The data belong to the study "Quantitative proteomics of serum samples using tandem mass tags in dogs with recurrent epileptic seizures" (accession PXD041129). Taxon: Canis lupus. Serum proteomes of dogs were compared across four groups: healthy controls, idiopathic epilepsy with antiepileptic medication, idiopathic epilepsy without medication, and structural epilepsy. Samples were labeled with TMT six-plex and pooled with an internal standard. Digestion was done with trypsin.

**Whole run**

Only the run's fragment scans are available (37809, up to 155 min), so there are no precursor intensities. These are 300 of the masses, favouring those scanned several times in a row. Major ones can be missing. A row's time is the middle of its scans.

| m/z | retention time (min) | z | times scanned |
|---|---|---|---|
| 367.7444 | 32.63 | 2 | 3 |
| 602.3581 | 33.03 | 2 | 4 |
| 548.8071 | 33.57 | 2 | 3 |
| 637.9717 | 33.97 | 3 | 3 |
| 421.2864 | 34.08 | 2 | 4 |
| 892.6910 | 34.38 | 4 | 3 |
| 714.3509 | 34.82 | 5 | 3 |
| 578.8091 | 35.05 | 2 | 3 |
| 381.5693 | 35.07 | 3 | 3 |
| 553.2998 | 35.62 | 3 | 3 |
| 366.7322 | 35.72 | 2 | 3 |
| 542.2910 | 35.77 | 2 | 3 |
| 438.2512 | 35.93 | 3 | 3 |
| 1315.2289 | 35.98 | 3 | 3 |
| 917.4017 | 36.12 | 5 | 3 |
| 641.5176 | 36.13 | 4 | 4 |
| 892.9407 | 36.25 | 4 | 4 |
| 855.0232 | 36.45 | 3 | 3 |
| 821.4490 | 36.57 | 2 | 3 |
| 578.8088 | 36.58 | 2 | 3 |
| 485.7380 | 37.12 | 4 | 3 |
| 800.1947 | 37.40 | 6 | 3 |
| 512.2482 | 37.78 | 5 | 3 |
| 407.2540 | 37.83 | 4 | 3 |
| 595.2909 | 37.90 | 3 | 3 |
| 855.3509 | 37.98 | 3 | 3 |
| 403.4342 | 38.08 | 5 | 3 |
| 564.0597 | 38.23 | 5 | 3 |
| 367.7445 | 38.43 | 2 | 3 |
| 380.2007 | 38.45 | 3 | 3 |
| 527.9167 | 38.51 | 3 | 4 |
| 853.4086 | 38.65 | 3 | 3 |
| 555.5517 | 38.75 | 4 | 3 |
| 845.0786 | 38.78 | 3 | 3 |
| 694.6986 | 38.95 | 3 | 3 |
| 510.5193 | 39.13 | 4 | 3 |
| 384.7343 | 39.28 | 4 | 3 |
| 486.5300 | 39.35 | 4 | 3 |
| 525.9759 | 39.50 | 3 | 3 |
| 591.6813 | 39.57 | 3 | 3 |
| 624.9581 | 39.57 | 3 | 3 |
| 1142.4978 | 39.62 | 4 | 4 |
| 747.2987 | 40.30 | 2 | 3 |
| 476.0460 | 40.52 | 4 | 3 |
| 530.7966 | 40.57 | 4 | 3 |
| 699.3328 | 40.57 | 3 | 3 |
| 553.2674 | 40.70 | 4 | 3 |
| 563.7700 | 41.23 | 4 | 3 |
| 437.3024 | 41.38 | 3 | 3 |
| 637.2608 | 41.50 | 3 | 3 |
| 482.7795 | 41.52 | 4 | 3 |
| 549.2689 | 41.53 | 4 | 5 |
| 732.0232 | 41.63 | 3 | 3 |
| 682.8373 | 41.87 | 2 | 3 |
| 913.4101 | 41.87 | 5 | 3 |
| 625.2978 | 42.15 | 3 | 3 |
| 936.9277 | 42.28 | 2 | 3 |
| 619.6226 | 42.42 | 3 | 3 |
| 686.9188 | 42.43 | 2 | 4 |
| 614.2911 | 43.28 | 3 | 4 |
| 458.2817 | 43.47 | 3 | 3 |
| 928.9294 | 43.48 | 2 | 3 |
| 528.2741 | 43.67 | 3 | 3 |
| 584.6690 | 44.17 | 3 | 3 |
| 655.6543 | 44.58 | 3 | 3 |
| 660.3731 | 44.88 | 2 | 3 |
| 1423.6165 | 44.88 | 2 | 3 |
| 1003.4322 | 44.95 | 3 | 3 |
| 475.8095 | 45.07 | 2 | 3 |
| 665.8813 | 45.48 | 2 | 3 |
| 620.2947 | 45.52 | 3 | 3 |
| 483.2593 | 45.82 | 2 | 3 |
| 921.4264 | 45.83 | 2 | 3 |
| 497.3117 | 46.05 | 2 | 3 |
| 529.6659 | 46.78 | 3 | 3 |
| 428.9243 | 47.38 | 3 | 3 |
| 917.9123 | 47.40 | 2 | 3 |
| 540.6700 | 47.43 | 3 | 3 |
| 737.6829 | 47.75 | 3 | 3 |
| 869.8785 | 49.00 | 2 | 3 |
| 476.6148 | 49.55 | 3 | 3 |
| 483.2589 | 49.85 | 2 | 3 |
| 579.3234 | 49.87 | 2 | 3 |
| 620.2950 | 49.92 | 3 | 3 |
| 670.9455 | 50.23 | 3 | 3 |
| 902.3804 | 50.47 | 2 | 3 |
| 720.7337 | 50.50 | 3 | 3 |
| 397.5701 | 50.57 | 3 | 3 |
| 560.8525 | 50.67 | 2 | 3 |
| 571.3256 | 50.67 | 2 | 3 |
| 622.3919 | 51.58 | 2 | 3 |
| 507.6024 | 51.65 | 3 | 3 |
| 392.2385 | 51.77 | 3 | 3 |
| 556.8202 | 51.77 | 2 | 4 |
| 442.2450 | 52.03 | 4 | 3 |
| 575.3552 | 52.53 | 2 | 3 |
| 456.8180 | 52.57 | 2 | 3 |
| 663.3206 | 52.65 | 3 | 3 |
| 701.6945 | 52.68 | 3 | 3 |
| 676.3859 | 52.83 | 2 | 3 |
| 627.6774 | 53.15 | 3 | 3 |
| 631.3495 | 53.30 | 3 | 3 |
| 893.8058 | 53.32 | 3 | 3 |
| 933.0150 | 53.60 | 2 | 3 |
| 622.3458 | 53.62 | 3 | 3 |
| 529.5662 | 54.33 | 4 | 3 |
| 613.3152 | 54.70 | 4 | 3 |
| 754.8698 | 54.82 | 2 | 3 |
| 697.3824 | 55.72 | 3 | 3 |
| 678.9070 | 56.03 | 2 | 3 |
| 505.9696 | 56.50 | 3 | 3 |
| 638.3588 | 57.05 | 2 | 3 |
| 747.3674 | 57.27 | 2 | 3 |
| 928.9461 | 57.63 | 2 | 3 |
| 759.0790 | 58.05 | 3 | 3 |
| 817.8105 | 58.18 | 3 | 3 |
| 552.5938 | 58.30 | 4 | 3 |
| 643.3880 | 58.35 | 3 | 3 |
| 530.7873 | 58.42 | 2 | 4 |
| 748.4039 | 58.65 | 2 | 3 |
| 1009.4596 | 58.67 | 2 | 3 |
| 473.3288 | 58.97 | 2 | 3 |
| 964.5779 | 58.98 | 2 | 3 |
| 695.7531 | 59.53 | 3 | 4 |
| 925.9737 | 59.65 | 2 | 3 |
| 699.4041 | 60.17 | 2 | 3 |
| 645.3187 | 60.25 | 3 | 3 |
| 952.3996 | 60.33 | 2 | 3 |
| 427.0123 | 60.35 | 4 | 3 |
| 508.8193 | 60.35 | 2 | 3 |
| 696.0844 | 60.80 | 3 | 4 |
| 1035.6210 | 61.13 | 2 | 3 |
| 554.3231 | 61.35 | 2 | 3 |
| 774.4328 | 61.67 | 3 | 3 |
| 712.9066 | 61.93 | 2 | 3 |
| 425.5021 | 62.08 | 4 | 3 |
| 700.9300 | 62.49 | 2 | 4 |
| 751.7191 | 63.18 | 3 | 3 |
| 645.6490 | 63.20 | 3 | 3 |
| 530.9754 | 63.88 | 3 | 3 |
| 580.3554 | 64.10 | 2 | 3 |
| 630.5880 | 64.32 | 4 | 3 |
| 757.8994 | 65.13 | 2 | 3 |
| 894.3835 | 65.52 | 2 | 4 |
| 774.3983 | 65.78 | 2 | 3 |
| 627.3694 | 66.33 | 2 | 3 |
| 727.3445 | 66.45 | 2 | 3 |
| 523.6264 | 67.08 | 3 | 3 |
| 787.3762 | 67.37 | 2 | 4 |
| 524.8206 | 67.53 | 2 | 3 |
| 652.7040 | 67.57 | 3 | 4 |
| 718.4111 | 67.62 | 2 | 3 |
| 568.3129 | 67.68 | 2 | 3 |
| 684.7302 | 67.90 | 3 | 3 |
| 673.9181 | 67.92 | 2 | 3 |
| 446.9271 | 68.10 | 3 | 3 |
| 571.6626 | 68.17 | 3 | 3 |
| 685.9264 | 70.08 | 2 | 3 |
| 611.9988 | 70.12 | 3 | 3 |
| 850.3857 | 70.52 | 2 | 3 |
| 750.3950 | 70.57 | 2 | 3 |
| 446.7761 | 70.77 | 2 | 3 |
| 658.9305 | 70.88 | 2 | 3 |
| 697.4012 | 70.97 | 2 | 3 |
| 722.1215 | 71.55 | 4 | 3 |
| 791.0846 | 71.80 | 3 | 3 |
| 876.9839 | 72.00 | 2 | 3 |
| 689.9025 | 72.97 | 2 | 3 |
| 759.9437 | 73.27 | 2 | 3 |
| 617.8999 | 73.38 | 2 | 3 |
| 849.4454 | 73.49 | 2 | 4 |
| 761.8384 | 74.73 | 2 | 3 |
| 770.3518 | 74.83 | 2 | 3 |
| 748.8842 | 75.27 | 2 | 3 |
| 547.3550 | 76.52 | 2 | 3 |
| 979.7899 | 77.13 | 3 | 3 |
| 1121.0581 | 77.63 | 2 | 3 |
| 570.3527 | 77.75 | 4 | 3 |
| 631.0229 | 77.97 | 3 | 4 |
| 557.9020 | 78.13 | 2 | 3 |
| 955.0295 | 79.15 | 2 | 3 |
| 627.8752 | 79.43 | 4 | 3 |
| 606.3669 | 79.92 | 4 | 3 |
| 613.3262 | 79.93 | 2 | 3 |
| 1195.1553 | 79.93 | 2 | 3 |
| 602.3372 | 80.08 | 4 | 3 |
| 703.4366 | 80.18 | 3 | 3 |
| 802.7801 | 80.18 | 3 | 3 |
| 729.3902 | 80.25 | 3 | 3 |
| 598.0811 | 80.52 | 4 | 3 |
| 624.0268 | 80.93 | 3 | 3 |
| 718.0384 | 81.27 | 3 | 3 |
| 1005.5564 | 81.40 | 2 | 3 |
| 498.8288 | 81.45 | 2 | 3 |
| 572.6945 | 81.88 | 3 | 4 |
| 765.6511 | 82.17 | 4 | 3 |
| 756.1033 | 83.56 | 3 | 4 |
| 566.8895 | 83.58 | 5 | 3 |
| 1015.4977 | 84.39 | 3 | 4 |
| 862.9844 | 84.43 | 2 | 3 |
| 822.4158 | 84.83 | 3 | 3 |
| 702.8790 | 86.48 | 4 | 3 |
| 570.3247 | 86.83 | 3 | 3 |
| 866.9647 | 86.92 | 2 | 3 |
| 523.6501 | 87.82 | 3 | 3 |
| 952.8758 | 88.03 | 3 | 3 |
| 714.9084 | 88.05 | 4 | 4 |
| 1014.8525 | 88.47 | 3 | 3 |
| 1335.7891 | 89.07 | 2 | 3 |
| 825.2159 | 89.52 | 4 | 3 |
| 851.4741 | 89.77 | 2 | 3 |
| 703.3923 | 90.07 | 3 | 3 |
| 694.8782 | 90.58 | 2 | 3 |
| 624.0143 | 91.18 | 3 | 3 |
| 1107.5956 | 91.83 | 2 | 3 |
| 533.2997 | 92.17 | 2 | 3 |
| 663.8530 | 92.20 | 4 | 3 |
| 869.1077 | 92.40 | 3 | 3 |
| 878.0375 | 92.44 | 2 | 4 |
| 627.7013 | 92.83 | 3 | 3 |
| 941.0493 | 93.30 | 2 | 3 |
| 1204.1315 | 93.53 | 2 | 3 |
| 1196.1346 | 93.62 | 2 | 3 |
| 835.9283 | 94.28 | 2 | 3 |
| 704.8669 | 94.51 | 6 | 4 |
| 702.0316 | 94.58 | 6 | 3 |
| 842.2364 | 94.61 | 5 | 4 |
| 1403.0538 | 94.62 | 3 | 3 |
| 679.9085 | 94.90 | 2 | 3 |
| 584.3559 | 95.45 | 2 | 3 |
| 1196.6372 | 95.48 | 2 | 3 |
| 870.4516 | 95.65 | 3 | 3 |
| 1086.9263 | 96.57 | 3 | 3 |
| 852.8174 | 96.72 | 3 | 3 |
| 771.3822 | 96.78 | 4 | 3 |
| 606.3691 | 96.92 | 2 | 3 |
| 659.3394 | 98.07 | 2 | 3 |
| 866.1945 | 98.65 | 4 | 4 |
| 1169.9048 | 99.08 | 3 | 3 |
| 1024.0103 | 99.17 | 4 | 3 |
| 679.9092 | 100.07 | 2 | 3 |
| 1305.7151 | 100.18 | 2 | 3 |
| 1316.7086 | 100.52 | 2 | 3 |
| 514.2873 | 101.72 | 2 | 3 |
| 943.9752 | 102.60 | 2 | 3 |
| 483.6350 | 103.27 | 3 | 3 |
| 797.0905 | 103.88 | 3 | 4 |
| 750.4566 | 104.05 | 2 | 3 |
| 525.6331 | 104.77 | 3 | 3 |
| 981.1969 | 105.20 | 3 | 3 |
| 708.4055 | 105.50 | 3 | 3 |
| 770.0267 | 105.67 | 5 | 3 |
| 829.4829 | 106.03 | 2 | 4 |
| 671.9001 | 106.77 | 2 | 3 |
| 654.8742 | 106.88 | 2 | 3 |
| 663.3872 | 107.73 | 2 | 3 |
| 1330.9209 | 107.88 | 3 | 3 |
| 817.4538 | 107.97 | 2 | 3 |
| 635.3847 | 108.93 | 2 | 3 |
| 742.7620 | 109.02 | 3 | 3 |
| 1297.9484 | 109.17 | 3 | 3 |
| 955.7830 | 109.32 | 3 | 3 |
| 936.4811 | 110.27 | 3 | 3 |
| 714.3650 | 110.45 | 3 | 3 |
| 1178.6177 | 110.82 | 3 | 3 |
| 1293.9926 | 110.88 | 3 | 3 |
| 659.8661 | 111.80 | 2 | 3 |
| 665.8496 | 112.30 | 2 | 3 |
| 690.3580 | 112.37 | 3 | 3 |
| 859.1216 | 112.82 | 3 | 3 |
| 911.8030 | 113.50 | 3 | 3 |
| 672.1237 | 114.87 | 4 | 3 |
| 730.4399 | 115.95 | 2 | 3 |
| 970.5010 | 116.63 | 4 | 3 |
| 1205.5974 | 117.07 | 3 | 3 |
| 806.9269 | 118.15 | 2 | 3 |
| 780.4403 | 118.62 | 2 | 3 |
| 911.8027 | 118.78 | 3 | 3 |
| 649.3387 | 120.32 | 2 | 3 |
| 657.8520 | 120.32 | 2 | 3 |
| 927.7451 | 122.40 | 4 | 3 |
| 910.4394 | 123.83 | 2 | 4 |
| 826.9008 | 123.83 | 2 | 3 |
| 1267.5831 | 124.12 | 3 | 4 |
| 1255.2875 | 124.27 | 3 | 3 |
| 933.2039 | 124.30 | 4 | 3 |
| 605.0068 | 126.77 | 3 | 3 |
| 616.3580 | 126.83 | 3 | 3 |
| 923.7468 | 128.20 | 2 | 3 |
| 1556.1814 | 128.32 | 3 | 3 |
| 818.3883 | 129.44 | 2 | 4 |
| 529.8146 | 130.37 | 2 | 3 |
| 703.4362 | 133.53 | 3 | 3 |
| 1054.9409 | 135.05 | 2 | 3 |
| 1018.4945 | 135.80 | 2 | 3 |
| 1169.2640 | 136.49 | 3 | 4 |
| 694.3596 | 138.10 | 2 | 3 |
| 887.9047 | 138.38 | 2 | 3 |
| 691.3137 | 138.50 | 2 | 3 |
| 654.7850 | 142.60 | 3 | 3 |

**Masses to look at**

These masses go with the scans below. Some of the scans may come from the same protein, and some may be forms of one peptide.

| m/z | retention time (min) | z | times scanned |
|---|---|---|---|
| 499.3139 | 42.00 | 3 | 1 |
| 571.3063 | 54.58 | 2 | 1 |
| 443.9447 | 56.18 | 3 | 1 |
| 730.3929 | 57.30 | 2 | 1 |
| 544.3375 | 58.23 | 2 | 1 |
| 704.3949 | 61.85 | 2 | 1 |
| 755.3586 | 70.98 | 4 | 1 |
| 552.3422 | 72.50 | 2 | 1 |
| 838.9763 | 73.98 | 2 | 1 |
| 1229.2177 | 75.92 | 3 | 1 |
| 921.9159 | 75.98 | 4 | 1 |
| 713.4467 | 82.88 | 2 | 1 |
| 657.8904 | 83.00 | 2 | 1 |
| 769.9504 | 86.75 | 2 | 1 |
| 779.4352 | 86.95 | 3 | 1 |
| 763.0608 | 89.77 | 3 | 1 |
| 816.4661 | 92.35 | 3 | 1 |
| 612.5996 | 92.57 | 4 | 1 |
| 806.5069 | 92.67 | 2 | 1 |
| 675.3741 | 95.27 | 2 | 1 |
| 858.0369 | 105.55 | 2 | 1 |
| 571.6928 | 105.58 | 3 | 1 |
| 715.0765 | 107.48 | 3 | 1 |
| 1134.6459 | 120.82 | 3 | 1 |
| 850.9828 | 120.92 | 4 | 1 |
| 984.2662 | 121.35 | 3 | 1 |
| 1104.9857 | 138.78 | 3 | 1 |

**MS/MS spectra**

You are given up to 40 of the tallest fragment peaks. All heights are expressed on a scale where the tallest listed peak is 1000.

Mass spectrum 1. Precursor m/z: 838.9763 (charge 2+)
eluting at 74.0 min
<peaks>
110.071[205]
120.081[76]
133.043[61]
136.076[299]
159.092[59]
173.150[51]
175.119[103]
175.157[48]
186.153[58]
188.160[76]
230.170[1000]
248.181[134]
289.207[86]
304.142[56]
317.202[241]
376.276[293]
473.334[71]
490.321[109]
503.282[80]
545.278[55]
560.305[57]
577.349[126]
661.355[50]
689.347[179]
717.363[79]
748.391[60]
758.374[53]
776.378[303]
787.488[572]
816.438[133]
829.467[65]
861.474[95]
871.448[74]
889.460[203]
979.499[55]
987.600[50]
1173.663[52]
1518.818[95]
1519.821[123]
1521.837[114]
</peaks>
Call: (tmt)-SWGESIPLSNK(tmt) with an M+1 precursor (near certain, 99%)
Source protein: Coagulation factor V (F5, A0A8C0PAQ0)
Peak labels: 230.170 cleaved tag, 787.488 y_5, 776.378 b_5, 376.276 y_1, 317.202 b_1, 889.460 b_6, 689.347 b_4, 577.349 y_3, 490.321 y_2, 289.207 a_1, 503.282 b_2, 871.448 b_6-H2O, 829.467 parent-H2O 2+, 159.092 imm. W, 560.305 b_3, 758.374 b_5-H2O, 1173.663 y_9, 661.355 a_4, 987.600 y_7

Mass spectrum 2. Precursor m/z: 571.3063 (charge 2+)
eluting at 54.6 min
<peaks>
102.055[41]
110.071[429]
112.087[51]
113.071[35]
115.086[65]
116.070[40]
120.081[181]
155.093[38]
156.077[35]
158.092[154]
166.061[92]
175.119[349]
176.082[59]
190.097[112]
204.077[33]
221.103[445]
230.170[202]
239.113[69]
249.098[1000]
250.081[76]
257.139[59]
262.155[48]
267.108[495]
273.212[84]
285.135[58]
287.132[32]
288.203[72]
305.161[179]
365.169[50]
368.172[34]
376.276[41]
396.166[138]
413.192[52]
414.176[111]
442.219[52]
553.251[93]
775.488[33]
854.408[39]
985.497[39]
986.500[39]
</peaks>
Call: (tmt)-SSSSFELR (very likely, 90%)
Source protein: Sex hormone-binding globulin (SHBG, A0A8C0Q7C5)
Peak labels: 175.119 y_1, 230.170 cleaved tag, 120.081 imm. F, 158.092 y_1-NH3, 288.203 y_2, 112.087 imm. R-NH3, 102.055 imm. E, 854.408 b_6

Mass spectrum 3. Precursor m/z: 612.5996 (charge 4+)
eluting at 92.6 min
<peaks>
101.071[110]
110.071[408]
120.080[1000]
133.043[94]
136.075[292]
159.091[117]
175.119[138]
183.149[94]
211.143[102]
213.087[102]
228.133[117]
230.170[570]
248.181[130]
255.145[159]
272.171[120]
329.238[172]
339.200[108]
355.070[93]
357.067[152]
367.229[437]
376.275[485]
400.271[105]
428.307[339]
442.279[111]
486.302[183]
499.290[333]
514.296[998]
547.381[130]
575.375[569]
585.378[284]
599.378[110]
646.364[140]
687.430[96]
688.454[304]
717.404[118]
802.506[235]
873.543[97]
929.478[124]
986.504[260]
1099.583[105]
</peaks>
Call: (tmt)-VVFLNAPLQHLGPDAFGGLPR (near certain, 99%)
Source protein: Carboxypeptidase N subunit 2 (CPN2, A0A8I3S7V8)
Peak labels: 120.080 imm. F, 230.170 cleaved tag, 575.375 b_3, 110.071 imm. H, 428.307 b_2, 499.290 y_5, 688.454 b_4, 986.504 y_10, 802.506 b_5, 329.238 b_1, 255.145 y_2-NH3, 646.364 y_6, 175.119 y_1, 547.381 a_3, 929.478 y_9, 272.171 y_2, 717.404 y_7, 228.133 int LN, 442.279 y_4, 101.071 imm. Q, 339.200 int PLQ, 1099.583 y_11, 213.087 int PD, 211.143 int PL, 873.543 b_6, 183.149 int PL-CO

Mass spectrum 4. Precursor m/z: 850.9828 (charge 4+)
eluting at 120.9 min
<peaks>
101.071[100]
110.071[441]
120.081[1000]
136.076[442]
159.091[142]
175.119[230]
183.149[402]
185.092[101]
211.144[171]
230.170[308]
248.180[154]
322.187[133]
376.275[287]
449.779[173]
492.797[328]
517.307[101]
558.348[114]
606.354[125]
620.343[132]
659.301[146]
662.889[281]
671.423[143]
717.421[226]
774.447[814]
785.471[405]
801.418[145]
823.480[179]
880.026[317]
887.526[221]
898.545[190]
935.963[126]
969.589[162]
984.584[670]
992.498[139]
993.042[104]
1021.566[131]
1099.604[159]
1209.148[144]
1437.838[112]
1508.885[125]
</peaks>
Call: (tmt)-LQSLNLAQNLLAHLPEGLFDPLGSLQTLR (near certain, 99%)
Source protein: Carboxypeptidase N subunit 2 (CPN2, A0A8I3S7V8)
Peak labels: 120.081 imm. F, 774.447 y_7, 984.584 y_9, 110.071 imm. H, 785.471 b_5, 183.149 int LP-CO, 492.797 y_9 2+, 880.026 b_14 2+, 230.170 cleaved tag, 175.119 y_1, 717.421 y_6, 887.526 y_8, 898.545 b_6, 823.480 b_13 2+, 211.144 int LP, 969.589 b_7, 1099.604 y_10, 659.301 int PEGLFD, 671.423 b_4, 322.187 int LAH, 1021.566 b_17 2+, 1508.885 b_12, 558.348 b_3, 1437.838 b_11, 517.307 y_4, 101.071 imm. Q

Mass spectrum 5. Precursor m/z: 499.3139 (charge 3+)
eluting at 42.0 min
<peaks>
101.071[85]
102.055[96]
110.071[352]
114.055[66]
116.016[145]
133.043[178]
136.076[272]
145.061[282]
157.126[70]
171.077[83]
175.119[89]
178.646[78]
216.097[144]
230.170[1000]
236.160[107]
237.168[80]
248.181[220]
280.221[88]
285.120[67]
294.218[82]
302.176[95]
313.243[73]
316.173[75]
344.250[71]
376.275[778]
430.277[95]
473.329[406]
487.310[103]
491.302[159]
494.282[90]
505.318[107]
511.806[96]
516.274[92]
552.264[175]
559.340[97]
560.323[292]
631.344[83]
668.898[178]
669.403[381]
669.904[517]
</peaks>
Call: (tmt)-K(tmt)QSGYPK(tmt) with an M+1 precursor (very likely, 90%)
Source protein: Coagulation factor V (F5, A0A8C0PAQ0)
Peak labels: 230.170 cleaved tag, 376.275 y_1, 473.329 y_2, 136.076 imm. Y, 511.806 b_5 2+, 430.277 b_4 2+, 101.071 imm. Q, 294.218 b_1 2+, 237.168 y_2 2+

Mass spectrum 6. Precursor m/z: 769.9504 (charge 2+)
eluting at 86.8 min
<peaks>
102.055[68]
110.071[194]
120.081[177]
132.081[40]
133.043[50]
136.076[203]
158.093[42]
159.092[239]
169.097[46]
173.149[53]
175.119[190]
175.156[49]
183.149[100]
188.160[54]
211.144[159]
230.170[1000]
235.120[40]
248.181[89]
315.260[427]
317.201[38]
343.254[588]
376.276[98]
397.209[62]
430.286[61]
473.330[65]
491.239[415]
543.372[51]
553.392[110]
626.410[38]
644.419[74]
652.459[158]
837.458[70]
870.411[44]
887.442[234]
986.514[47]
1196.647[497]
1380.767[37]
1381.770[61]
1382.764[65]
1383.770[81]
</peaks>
Call: (tmt)-LPLVPALDGC(cam)VR (very likely, 90%)
Source protein: Sex hormone-binding globulin (SHBG, A0A8C0Q7C5)
Peak labels: 230.170 cleaved tag, 343.254 b_1, 1196.647 y_11, 315.260 a_1, 491.239 y_4, 887.442 y_8, 175.119 y_1, 211.144 int PL, 652.459 b_4, 553.392 b_3, 183.149 int PL-CO, 397.209 int PALD, 133.043 imm. C(cam), 986.514 y_9, 169.097 int PA, 870.411 y_8-NH3, 158.093 y_1-NH3

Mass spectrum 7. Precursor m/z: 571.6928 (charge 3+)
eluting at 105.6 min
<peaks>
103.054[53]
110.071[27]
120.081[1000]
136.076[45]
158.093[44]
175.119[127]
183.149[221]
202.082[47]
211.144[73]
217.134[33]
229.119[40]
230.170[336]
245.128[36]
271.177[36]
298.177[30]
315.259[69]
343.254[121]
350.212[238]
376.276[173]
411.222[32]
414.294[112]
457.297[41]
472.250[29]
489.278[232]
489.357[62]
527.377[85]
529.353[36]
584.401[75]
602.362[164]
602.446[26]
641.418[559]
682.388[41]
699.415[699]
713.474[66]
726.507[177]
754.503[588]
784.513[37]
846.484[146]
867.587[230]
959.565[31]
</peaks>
Call: (tmt)-IALGGLLFPISNLR (near certain, 99%)
Source protein: Sex hormone-binding globulin (SHBG, A0A8C0Q7C5)
Peak labels: 120.081 imm. F, 699.415 y_6, 754.503 b_6, 641.418 b_5, 230.170 cleaved tag, 350.212 y_6 2+, 489.278 y_4, 867.587 b_7, 183.149 int PI-CO, 726.507 a_6, 602.362 y_5, 846.484 y_7, 175.119 y_1, 343.254 b_1, 414.294 b_2, 527.377 b_3, 584.401 b_4, 211.144 int PI, 315.259 a_1, 202.082 int SN, 158.093 y_1-NH3, 682.388 y_6-NH3, 271.177 y_2-NH3, 245.128 int FP, 217.134 int FP-CO, 959.565 y_8, 298.177 int PIS, 472.250 y_4-NH3

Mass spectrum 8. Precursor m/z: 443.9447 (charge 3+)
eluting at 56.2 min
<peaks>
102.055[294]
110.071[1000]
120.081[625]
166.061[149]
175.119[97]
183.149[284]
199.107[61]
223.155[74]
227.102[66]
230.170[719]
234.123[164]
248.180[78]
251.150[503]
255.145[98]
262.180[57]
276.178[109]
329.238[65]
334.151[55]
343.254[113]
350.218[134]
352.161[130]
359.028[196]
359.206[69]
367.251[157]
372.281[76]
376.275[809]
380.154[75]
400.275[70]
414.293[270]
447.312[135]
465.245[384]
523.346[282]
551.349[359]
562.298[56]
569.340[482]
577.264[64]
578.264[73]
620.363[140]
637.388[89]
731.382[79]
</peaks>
Call: (tmt)-LAHPIPLSPR (near certain, 99%)
Source protein: Coagulation factor V (F5, A0A8C0PAQ0)
Peak labels: 110.071 imm. H, 230.170 cleaved tag, 569.340 y_5, 551.349 b_3, 414.293 b_2, 343.254 b_1, 276.178 b_3 2+, 255.145 y_2-NH3, 175.119 y_1, 359.206 y_3

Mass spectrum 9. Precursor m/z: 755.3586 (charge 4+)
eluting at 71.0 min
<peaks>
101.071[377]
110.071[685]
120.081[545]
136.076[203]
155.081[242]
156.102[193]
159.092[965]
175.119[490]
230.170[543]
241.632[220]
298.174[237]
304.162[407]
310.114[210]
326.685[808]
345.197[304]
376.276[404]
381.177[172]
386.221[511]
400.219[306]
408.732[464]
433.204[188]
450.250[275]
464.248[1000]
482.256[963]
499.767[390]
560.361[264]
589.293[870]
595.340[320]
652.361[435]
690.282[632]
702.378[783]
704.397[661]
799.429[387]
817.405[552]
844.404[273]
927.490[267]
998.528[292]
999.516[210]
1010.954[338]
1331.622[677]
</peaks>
Call: (tmt)-DHLGFQAPGPEHGDPGSSWDLGVEER (near certain, 99%)
Source protein: Carboxypeptidase N subunit 2 (CPN2, A0A8I3S7V8)
Peak labels: 464.248 b_6 2+, 159.092 imm. W, 482.256 b_2, 589.293 y_5, 326.685 b_4 2+, 702.378 y_6, 110.071 imm. H, 1331.622 y_12, 817.405 y_7, 120.081 imm. F, 230.170 cleaved tag, 175.119 y_1, 652.361 b_4, 304.162 y_2, 499.767 b_7 2+, 799.429 b_5, 101.071 imm. Q, 1010.954 y_19 2+, 595.340 b_3, 400.219 b_5 2+, 345.197 b_1, 998.528 b_7, 844.404 b_14 2+, 927.490 b_6, 155.081 int PG, 298.174 b_3 2+, 241.632 b_2 2+, 310.114 int HGD, 433.204 y_3, 381.177 int PGPE

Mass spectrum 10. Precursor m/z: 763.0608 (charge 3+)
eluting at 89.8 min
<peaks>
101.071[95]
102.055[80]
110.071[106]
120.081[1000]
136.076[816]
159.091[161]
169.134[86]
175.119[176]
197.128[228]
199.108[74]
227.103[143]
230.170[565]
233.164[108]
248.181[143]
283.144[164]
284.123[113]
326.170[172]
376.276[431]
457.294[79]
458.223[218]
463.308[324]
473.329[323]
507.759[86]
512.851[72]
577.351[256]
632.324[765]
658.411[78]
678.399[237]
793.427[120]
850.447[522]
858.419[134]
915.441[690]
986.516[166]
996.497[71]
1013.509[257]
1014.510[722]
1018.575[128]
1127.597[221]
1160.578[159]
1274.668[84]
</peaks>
Call: (tmt)-TWDPEGVIFYGDTNSK(tmt) (near certain, 99%)
Source protein: Sex hormone-binding globulin (SHBG, A0A8C0Q7C5)
Peak labels: 120.081 imm. F, 136.076 imm. Y, 632.324 b_3, 1014.510 b_7, 915.441 b_6, 230.170 cleaved tag, 850.447 y_6, 376.276 y_1, 463.308 y_2, 1013.509 y_7, 577.351 y_3, 678.399 y_4, 1127.597 b_8, 986.516 a_7, 159.091 imm. W, 1160.578 y_8, 227.103 int PE, 858.419 b_5, 793.427 y_5, 284.123 int PEG, 1274.668 b_9, 102.055 imm. E, 199.108 int PE-CO, 996.497 b_7-H2O

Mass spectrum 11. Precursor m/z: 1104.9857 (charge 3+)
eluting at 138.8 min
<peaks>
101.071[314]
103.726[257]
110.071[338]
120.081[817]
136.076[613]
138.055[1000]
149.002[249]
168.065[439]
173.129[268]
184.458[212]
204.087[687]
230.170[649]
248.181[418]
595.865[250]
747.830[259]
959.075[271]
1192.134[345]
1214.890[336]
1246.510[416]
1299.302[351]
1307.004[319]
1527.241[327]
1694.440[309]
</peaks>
Call: unidentified

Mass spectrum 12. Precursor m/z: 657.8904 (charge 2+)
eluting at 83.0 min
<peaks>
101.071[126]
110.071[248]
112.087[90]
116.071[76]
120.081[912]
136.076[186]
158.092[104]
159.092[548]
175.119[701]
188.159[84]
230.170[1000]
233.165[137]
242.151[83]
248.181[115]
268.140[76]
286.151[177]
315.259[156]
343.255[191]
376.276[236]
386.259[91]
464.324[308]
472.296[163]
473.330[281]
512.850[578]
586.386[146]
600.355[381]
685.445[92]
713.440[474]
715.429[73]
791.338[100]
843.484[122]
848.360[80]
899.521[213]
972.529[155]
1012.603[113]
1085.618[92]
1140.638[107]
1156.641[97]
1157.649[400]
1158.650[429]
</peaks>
Call: (tmt)-LEQLWLQR (near certain, 99%)
Source protein: Carboxypeptidase N subunit 2 (CPN2, A0A8I3S7V8)
Peak labels: 230.170 cleaved tag, 175.119 y_1, 159.092 imm. W, 713.440 b_4, 600.355 b_3, 899.521 b_5, 343.255 b_1, 286.151 y_2-NH3, 472.296 b_2, 315.259 a_1, 972.529 y_7, 101.071 imm. Q, 843.484 y_6, 1012.603 b_6, 158.092 y_1-NH3, 685.445 a_4, 112.087 imm. R-NH3, 715.429 y_5

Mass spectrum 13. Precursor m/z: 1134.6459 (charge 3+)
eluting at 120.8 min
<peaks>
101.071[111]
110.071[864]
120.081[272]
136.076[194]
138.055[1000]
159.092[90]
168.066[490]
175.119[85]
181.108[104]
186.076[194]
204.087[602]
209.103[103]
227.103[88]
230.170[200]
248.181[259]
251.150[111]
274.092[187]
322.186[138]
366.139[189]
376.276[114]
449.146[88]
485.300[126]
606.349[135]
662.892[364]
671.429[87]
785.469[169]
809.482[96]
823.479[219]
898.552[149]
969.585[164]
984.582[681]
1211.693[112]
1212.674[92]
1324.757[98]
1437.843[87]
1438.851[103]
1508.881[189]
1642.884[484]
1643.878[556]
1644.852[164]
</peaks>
Call: (tmt)-LQSLNLAQNLLAHLPEGLFDPLGSLQTLR with an M+1 precursor (very likely, 90%)
Source protein: Carboxypeptidase N subunit 2 (CPN2, A0A8I3S7V8)
Peak labels: 110.071 imm. H, 984.582 y_9, 1643.878 y_15 isotope, 1642.884 y_15, 120.081 imm. F, 823.479 b_13 2+, 230.170 cleaved tag, 1508.881 b_12, 785.469 b_5, 969.585 b_7, 898.552 b_6, 322.186 int LAH, 1211.693 b_9, 101.071 imm. Q, 1438.851 b_11 isotope, 1324.757 b_10, 671.429 b_4, 1437.843 b_11, 175.119 y_1

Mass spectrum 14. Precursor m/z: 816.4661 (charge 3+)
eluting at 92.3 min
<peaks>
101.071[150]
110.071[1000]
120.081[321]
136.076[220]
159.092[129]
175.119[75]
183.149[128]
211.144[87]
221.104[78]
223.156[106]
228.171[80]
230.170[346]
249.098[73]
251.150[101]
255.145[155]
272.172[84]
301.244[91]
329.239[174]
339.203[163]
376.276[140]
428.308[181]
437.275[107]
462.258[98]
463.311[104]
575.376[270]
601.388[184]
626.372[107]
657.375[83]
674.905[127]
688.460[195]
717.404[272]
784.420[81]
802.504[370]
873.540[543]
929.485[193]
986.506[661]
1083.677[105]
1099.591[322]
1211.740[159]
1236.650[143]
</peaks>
The same neutral mass as scan 3, in a different charge state and at about the same time. Recurring here: that scan's b_5, b_6, y_1, y_2, y_7, y_9, y_10 and y_11.
Call: (tmt)-VVFLNAPLQHLGPDAFGGLPR (near certain, 99%)
Source protein: Carboxypeptidase N subunit 2 (CPN2, A0A8I3S7V8)
Peak labels: 110.071 imm. H, 986.506 y_10, 873.540 b_6, 802.504 b_5, 230.170 cleaved tag, 1099.591 y_11, 120.081 imm. F, 717.404 y_7, 575.376 b_3, 688.460 b_4, 929.485 y_9, 428.308 b_2, 329.239 b_1, 339.203 int PLQ, 1211.740 b_9, 255.145 y_2-NH3, 101.071 imm. Q, 1236.650 y_12, 183.149 int PL-CO, 674.905 b_10 2+, 223.156 int HL-CO, 1083.677 b_8, 251.150 int HL, 301.244 a_1, 211.144 int PL, 272.172 y_2, 175.119 y_1

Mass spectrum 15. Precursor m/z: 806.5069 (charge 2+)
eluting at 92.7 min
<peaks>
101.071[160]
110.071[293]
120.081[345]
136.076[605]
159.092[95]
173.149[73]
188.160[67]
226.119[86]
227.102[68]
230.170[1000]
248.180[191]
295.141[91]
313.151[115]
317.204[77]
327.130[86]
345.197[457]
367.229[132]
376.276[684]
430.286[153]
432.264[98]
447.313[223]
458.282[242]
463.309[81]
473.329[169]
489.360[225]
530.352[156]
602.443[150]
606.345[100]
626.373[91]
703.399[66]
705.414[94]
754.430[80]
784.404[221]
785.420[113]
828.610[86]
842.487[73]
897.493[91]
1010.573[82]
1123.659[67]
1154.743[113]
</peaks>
Call: (tmt)-DLPNDLLLLK(tmt) (near certain, 99%)
Source protein: Coagulation factor V (F5, A0A8C0PAQ0)
Peak labels: 230.170 cleaved tag, 376.276 y_1, 345.197 b_1, 458.282 b_2, 489.360 y_2, 784.404 b_5, 430.286 a_2, 602.443 y_3, 1154.743 y_8, 897.493 b_6, 327.130 int PND, 828.610 y_5, 1010.573 b_7, 317.204 a_1, 1123.659 b_8

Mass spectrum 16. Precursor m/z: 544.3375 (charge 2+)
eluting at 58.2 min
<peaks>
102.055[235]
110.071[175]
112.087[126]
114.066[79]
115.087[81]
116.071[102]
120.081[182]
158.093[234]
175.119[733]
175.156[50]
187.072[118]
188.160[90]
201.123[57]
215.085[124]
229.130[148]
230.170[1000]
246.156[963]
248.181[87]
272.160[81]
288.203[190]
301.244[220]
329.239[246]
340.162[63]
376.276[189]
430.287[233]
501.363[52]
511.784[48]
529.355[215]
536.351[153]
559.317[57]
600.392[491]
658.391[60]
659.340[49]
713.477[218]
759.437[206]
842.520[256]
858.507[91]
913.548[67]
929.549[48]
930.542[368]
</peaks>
Call: (tmt)-VTVAIEAR (near certain, 99%)
Source protein: Carboxypeptidase N subunit 2 (CPN2, A0A8I3S7V8)
Peak labels: 230.170 cleaved tag, 246.156 y_2, 175.119 y_1, 600.392 b_4, 842.520 b_6, 329.239 b_1, 102.055 imm. E, 158.093 y_1-NH3, 430.287 b_2, 301.244 a_1, 713.477 b_5, 529.355 b_3, 759.437 y_7, 229.130 y_2-NH3, 112.087 imm. R-NH3, 272.160 int TVA, 913.548 b_7, 658.391 y_6, 559.317 y_5, 201.123 int TV, 501.363 a_3

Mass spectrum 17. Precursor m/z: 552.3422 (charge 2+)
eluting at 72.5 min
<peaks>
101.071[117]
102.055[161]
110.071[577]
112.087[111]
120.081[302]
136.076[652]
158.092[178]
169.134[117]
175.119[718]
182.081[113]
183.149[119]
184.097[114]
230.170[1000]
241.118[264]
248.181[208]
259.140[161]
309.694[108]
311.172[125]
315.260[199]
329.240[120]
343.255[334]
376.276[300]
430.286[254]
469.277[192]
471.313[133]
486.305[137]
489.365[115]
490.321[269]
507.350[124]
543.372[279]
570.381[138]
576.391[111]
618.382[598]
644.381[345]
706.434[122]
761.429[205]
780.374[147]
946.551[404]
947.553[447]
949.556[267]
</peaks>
Call: (tmt)-LFQPLTR (very likely, 90%)
Source protein: Carboxypeptidase N subunit 2 (CPN2, A0A8I3S7V8)
Peak labels: 230.170 cleaved tag, 175.119 y_1, 618.382 b_3, 343.255 b_1, 120.081 imm. F, 490.321 b_2, 761.429 y_6, 315.260 a_1, 469.277 y_4-NH3, 158.092 y_1-NH3, 259.140 y_2-NH3, 486.305 y_4, 101.071 imm. Q, 112.087 imm. R-NH3

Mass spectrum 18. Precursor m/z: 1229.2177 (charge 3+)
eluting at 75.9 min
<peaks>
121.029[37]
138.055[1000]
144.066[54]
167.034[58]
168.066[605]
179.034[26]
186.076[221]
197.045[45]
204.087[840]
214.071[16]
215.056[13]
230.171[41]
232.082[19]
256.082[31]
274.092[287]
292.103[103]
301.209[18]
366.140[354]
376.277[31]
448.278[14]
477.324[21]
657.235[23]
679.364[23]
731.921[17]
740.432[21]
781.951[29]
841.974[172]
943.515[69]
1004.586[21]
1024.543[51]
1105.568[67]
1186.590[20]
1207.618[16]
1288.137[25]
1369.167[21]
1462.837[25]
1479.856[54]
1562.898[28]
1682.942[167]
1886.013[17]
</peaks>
Call: (tmt)-AFSGSPN(HexNAc4Hex5NeuAc2)LTK(tmt) with an M+1 precursor (very likely, 90%)
Source protein: Carboxypeptidase N subunit 2 (CPN2, A0A8I3S7V8)
Peak labels: 138.055 HexNAc fragment, 204.087 HexNAc, 168.066 HexNAc-2H2O, 366.140 HexHexNAc, 274.092 NeuAc-H2O, 186.076 HexNAc-H2O, 841.974 Y1 2+, 1682.942 Y1, 292.103 NeuAc, 943.515 Y2 2+, 1105.568 Y4 2+, 144.066 HexNAc fragment, 1479.856 Y0, 1024.543 Y3 2+, 230.171 cleaved tag, 376.277 y_1, 679.364 b_5, 657.235 HexHexNAcNeuAc, 740.432 Y0 2+, 477.324 y_2, 1186.590 Y5 2+, 301.209 b_1, 1886.013 Y2, 448.278 b_2

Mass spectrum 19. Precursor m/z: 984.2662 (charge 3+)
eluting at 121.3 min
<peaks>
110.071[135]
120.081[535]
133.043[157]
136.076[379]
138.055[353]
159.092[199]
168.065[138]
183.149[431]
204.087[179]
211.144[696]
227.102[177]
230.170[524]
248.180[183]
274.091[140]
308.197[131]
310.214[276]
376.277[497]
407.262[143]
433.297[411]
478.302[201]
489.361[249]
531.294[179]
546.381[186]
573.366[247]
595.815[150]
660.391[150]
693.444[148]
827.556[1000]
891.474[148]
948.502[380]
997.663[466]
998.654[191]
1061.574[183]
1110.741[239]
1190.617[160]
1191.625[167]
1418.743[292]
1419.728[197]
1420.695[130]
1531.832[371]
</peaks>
Call: (tmt)-MVLSSGSGLELDLPLVLGLPLQLK(tmt) (very likely, 90%)
Source protein: Sex hormone-binding globulin (SHBG, A0A8C0Q7C5)
Peak labels: 827.556 y_5, 230.170 cleaved tag, 376.277 y_1, 997.663 y_7, 948.502 b_8, 1531.832 b_13, 1418.743 b_12, 310.214 int PLV, 489.361 y_2, 573.366 b_3, 1110.741 y_8, 1061.574 b_9, 1191.625 b_10 isotope, 1190.617 b_10, 660.391 b_4, 891.474 b_7

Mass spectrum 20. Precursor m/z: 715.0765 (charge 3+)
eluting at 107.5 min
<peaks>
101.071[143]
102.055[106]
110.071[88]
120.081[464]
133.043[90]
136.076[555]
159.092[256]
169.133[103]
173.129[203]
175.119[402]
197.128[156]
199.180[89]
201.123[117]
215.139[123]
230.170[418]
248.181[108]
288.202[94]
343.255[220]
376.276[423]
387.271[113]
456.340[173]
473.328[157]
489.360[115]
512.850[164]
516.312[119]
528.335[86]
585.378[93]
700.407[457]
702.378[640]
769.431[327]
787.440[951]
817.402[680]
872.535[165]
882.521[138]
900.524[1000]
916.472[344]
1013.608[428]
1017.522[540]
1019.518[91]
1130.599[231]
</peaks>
Call: (tmt)-ILEDSLLLTVDGEEVLR (near certain, 99%)
Source protein: Sex hormone-binding globulin (SHBG, A0A8C0Q7C5)
Peak labels: 900.524 b_6, 787.440 b_5, 817.402 y_7, 702.378 y_6, 1017.522 y_9, 700.407 b_4, 1013.608 b_7, 230.170 cleaved tag, 175.119 y_1, 916.472 y_8, 769.431 b_5-H2O, 1130.599 y_10, 343.255 b_1, 173.129 int SL-CO, 456.340 b_2, 197.128 int LT-H2O, 882.521 b_6-H2O, 215.139 int LT, 516.312 y_4, 201.123 int SL, 387.271 y_3, 102.055 imm. E, 288.202 y_2, 585.378 b_3

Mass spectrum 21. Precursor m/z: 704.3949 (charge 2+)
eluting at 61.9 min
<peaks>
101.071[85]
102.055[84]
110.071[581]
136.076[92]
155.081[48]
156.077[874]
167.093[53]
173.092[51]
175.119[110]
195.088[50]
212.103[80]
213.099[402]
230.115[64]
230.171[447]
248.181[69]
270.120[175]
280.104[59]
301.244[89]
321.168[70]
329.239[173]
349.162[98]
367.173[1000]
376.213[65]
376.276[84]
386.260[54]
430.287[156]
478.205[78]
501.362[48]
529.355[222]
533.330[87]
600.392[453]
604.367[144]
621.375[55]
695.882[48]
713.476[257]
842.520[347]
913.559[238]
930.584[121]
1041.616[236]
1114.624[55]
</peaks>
Call: (tmt)-VTVAIEAQPGGH (near certain, 99%)
Source protein: a variant or close relative of Carboxypeptidase N subunit 2 (CPN2, A0A8I3S7V8)
Peak labels: 367.173 y_4, 156.077 y_1, 110.071 imm. H, 600.392 b_4, 230.171 cleaved tag, 213.099 y_2, 842.520 b_6, 713.476 b_5, 913.559 b_7, 1041.616 b_8, 529.355 b_3, 270.120 y_3, 329.239 b_1, 430.287 b_2, 349.162 y_4-H2O, 301.244 a_1, 101.071 imm. Q, 102.055 imm. E, 212.103 int PGG, 478.205 y_5-NH3, 195.088 y_2-H2O, 695.882 parent-NH3 2+, 155.081 int PG, 501.362 a_3

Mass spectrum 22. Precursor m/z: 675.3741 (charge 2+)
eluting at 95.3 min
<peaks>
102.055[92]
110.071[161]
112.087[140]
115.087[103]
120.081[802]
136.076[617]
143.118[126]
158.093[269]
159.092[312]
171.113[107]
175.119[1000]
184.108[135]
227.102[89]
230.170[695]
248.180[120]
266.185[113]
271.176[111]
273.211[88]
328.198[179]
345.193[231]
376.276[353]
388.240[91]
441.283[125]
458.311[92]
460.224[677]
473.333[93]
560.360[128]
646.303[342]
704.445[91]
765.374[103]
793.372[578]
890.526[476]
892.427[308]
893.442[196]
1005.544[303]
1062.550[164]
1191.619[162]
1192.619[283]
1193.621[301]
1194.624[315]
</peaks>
Call: (tmt)-DDWFVLGLR (near certain, 99%)
Source protein: Sex hormone-binding globulin (SHBG, A0A8C0Q7C5)
Peak labels: 175.119 y_1, 120.081 imm. F, 230.170 cleaved tag, 460.224 b_2, 793.372 b_4, 890.526 y_7, 646.303 b_3, 159.092 imm. W, 158.093 y_1-NH3, 345.193 b_1, 328.198 y_3-NH3, 1062.550 b_7, 112.087 imm. R-NH3, 143.118 int LG-CO, 441.283 y_4-NH3, 271.176 y_2-NH3, 171.113 int LG, 765.374 a_4, 458.311 y_4, 704.445 y_6

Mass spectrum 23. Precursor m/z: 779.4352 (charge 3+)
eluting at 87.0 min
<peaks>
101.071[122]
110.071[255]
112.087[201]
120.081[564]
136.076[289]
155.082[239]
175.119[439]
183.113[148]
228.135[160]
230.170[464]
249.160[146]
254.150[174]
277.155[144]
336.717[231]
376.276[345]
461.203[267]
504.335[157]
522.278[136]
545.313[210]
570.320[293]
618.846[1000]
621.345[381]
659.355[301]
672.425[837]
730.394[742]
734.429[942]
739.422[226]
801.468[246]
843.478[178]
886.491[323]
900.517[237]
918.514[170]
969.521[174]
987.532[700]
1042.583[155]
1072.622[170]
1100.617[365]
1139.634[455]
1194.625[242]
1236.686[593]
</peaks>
Call: (tmt)-LSDNALSGLPPGVFGGLHSLR (near certain, 99%)
Source protein: Carboxypeptidase N subunit 2 (CPN2, A0A8I3S7V8)
Peak labels: 618.846 y_12 2+, 730.394 b_5, 987.532 b_8, 1236.686 y_12, 120.081 imm. F, 230.170 cleaved tag, 1139.634 y_11, 175.119 y_1, 1100.617 b_9, 886.491 y_8, 659.355 b_4, 570.320 y_11 2+, 110.071 imm. H, 155.082 int PG, 739.422 y_7, 545.313 b_3, 112.087 imm. R-NH3, 843.478 b_6, 254.150 int PGV, 969.521 b_8-H2O, 1072.622 a_9, 228.135 int GGL, 1042.583 y_10

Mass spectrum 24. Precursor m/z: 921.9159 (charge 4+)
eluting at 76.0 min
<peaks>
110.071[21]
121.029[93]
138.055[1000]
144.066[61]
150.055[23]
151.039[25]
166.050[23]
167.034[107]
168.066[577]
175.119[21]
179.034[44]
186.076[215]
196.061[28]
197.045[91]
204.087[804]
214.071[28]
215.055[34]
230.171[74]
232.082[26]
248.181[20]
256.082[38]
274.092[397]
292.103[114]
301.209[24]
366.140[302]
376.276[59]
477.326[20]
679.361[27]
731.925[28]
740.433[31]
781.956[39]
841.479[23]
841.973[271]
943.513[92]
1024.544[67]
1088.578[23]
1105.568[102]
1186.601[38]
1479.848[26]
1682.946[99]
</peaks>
Call: (tmt)-AFSGSPN(HexNAc4Hex5NeuAc2)LTK(tmt) (very likely, 90%)
Source protein: Carboxypeptidase N subunit 2 (CPN2, A0A8I3S7V8)
Peak labels: 138.055 HexNAc fragment, 204.087 HexNAc, 168.066 HexNAc-2H2O, 274.092 NeuAc-H2O, 366.140 HexHexNAc, 841.973 Y1 2+, 186.076 HexNAc-H2O, 292.103 NeuAc, 1105.568 Y4 2+, 1682.946 Y1, 943.513 Y2 2+, 230.171 cleaved tag, 1024.544 Y3 2+, 144.066 HexNAc fragment, 376.276 y_1, 1186.601 Y5 2+, 740.433 Y0 2+, 679.361 b_5, 1479.848 Y0, 301.209 b_1, 477.326 y_2

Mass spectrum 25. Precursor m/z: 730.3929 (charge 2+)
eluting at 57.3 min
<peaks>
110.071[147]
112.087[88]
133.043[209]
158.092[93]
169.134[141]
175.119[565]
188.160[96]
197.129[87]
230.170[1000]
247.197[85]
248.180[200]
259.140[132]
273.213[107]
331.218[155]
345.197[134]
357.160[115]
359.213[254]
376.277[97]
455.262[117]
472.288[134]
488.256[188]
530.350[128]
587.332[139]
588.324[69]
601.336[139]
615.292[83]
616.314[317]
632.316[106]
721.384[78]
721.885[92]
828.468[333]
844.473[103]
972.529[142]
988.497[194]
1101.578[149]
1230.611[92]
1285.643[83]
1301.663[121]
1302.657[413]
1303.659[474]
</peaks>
Call: (tmt)-EEQLVC(cam)PVTR (near certain, 99%)
Source protein: Carboxypeptidase N subunit 2 (CPN2, A0A8I3S7V8)
Peak labels: 230.170 cleaved tag, 175.119 y_1, 828.468 b_5, 616.314 b_3, 359.213 b_1, 133.043 imm. C(cam), 988.497 b_6, 488.256 b_2, 331.218 a_1, 1101.578 y_9, 972.529 y_8, 169.134 int PV-CO, 472.288 y_4, 259.140 y_2-NH3, 455.262 y_4-NH3, 357.160 int VC(cam)P, 632.316 y_5, 844.473 y_7, 158.092 y_1-NH3, 721.885 parent-NH3 2+, 112.087 imm. R-NH3, 197.129 int PV, 615.292 y_5-NH3, 721.384 parent-H2O 2+, 588.324 a_3

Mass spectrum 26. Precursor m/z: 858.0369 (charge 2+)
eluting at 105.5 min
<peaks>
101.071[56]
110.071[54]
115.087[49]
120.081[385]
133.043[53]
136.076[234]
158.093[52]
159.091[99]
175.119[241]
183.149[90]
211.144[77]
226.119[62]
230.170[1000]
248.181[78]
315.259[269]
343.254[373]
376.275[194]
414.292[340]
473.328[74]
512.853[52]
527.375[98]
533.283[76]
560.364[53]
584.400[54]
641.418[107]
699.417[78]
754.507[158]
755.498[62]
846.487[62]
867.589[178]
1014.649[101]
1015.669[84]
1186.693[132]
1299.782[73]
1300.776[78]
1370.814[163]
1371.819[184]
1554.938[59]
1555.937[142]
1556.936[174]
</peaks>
Call: (tmt)-IALGGLLFPISNLR with an M+2 precursor (near certain, 99%)
Source protein: Sex hormone-binding globulin (SHBG, A0A8C0Q7C5)
Peak labels: 230.170 cleaved tag, 120.081 imm. F, 343.254 b_1, 414.292 b_2, 315.259 a_1, 175.119 y_1, 1371.819 y_13 isotope, 867.589 b_7, 1370.814 y_13, 754.507 b_6, 1186.693 y_11, 641.418 b_5, 1014.649 b_8, 527.375 b_3, 183.149 int PI-CO, 1300.776 y_12 isotope, 699.417 y_6, 211.144 int PI, 1299.782 y_12, 846.487 y_7, 584.400 b_4, 158.093 y_1-NH3

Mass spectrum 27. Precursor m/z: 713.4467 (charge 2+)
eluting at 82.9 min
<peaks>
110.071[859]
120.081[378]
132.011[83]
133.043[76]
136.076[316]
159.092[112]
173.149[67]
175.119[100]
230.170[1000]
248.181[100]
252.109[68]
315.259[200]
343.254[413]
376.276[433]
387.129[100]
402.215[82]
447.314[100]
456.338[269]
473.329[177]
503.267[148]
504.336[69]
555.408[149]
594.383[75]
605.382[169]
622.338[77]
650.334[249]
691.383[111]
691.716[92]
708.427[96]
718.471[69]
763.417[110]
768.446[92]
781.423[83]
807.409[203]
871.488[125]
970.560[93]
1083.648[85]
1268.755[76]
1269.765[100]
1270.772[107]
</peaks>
Call: (tmt)-LIVYNFAK(tmt) (near certain, 99%)
Source protein: Coagulation factor V (F5, A0A8C0PAQ0)
Peak labels: 230.170 cleaved tag, 376.276 y_1, 343.254 b_1, 120.081 imm. F, 136.076 imm. Y, 456.338 b_2, 315.259 a_1, 555.408 b_3, 871.488 y_5, 447.314 y_2, 708.427 y_4, 970.560 y_6, 1083.648 y_7, 594.383 y_3, 718.471 b_4

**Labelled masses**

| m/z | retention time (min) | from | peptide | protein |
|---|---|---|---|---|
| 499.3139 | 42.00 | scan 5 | (tmt)-K(tmt)QSGYPK(tmt) with an M+1 precursor | Coagulation factor V (A0A8C0PAQ0) |
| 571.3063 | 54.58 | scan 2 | (tmt)-SSSSFELR | SHBG |
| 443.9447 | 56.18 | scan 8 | (tmt)-LAHPIPLSPR | Coagulation factor V (A0A8C0PAQ0) |
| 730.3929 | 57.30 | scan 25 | (tmt)-EEQLVC(cam)PVTR | CPN2 |
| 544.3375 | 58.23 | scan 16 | (tmt)-VTVAIEAR | CPN2 |
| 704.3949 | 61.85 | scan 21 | (tmt)-VTVAIEAQPGGH | a variant or close relative of CPN2 |
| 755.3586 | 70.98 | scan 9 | (tmt)-DHLGFQAPGPEHGDPGSSWDLGVEER | CPN2 |
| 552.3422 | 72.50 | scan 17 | (tmt)-LFQPLTR | CPN2 |
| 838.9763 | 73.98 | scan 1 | (tmt)-SWGESIPLSNK(tmt) with an M+1 precursor | Coagulation factor V (A0A8C0PAQ0) |
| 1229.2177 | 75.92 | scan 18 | (tmt)-AFSGSPN(HexNAc4Hex5NeuAc2)LTK(tmt) with an M+1 precursor | CPN2 |
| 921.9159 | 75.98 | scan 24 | (tmt)-AFSGSPN(HexNAc4Hex5NeuAc2)LTK(tmt) | CPN2 |
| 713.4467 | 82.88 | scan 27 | (tmt)-LIVYNFAK(tmt) | Coagulation factor V (A0A8C0PAQ0) |
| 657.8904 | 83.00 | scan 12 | (tmt)-LEQLWLQR | CPN2 |
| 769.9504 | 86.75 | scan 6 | (tmt)-LPLVPALDGC(cam)VR | SHBG |
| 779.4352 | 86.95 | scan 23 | (tmt)-LSDNALSGLPPGVFGGLHSLR | CPN2 |
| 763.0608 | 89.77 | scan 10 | (tmt)-TWDPEGVIFYGDTNSK(tmt) | SHBG |
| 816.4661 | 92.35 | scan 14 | (tmt)-VVFLNAPLQHLGPDAFGGLPR | CPN2 |
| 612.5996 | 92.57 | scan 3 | (tmt)-VVFLNAPLQHLGPDAFGGLPR | CPN2 |
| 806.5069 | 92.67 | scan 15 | (tmt)-DLPNDLLLLK(tmt) | Coagulation factor V (A0A8C0PAQ0) |
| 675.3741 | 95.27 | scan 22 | (tmt)-DDWFVLGLR | SHBG |
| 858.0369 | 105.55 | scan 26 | (tmt)-IALGGLLFPISNLR with an M+2 precursor | SHBG |
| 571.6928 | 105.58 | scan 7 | (tmt)-IALGGLLFPISNLR | SHBG |
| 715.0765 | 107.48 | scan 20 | (tmt)-ILEDSLLLTVDGEEVLR | SHBG |
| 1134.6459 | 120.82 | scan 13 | (tmt)-LQSLNLAQNLLAHLPEGLFDPLGSLQTLR with an M+1 precursor | CPN2 |
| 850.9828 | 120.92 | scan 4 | (tmt)-LQSLNLAQNLLAHLPEGLFDPLGSLQTLR | CPN2 |
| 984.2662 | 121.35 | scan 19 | (tmt)-MVLSSGSGLELDLPLVLGLPLQLK(tmt) | SHBG |
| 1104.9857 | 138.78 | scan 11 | unlabelled | - |

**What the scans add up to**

- Scans 1, 5, 8, 15 and 27: 5 peptides of Coagulation factor V (F5, A0A8C0PAQ0). These scans cover residues 786-793, 906-915, 960-970, 973-979 and 1017-1026 of its 2357 residues.
- Scans 2, 6, 7, 10, 19, 20, 22 and 26: 7 peptides of Sex hormone-binding globulin (SHBG, A0A8C0Q7C5). These scans cover residues 70-102, 137-153, 172-197 and 289-312 of its 405 residues.
- Scans 3, 4, 9, 12, 13, 14, 16, 17, 18, 21, 23, 24 and 25: 10 peptides of Carboxypeptidase N subunit 2 (CPN2, A0A8I3S7V8) or of its close relatives.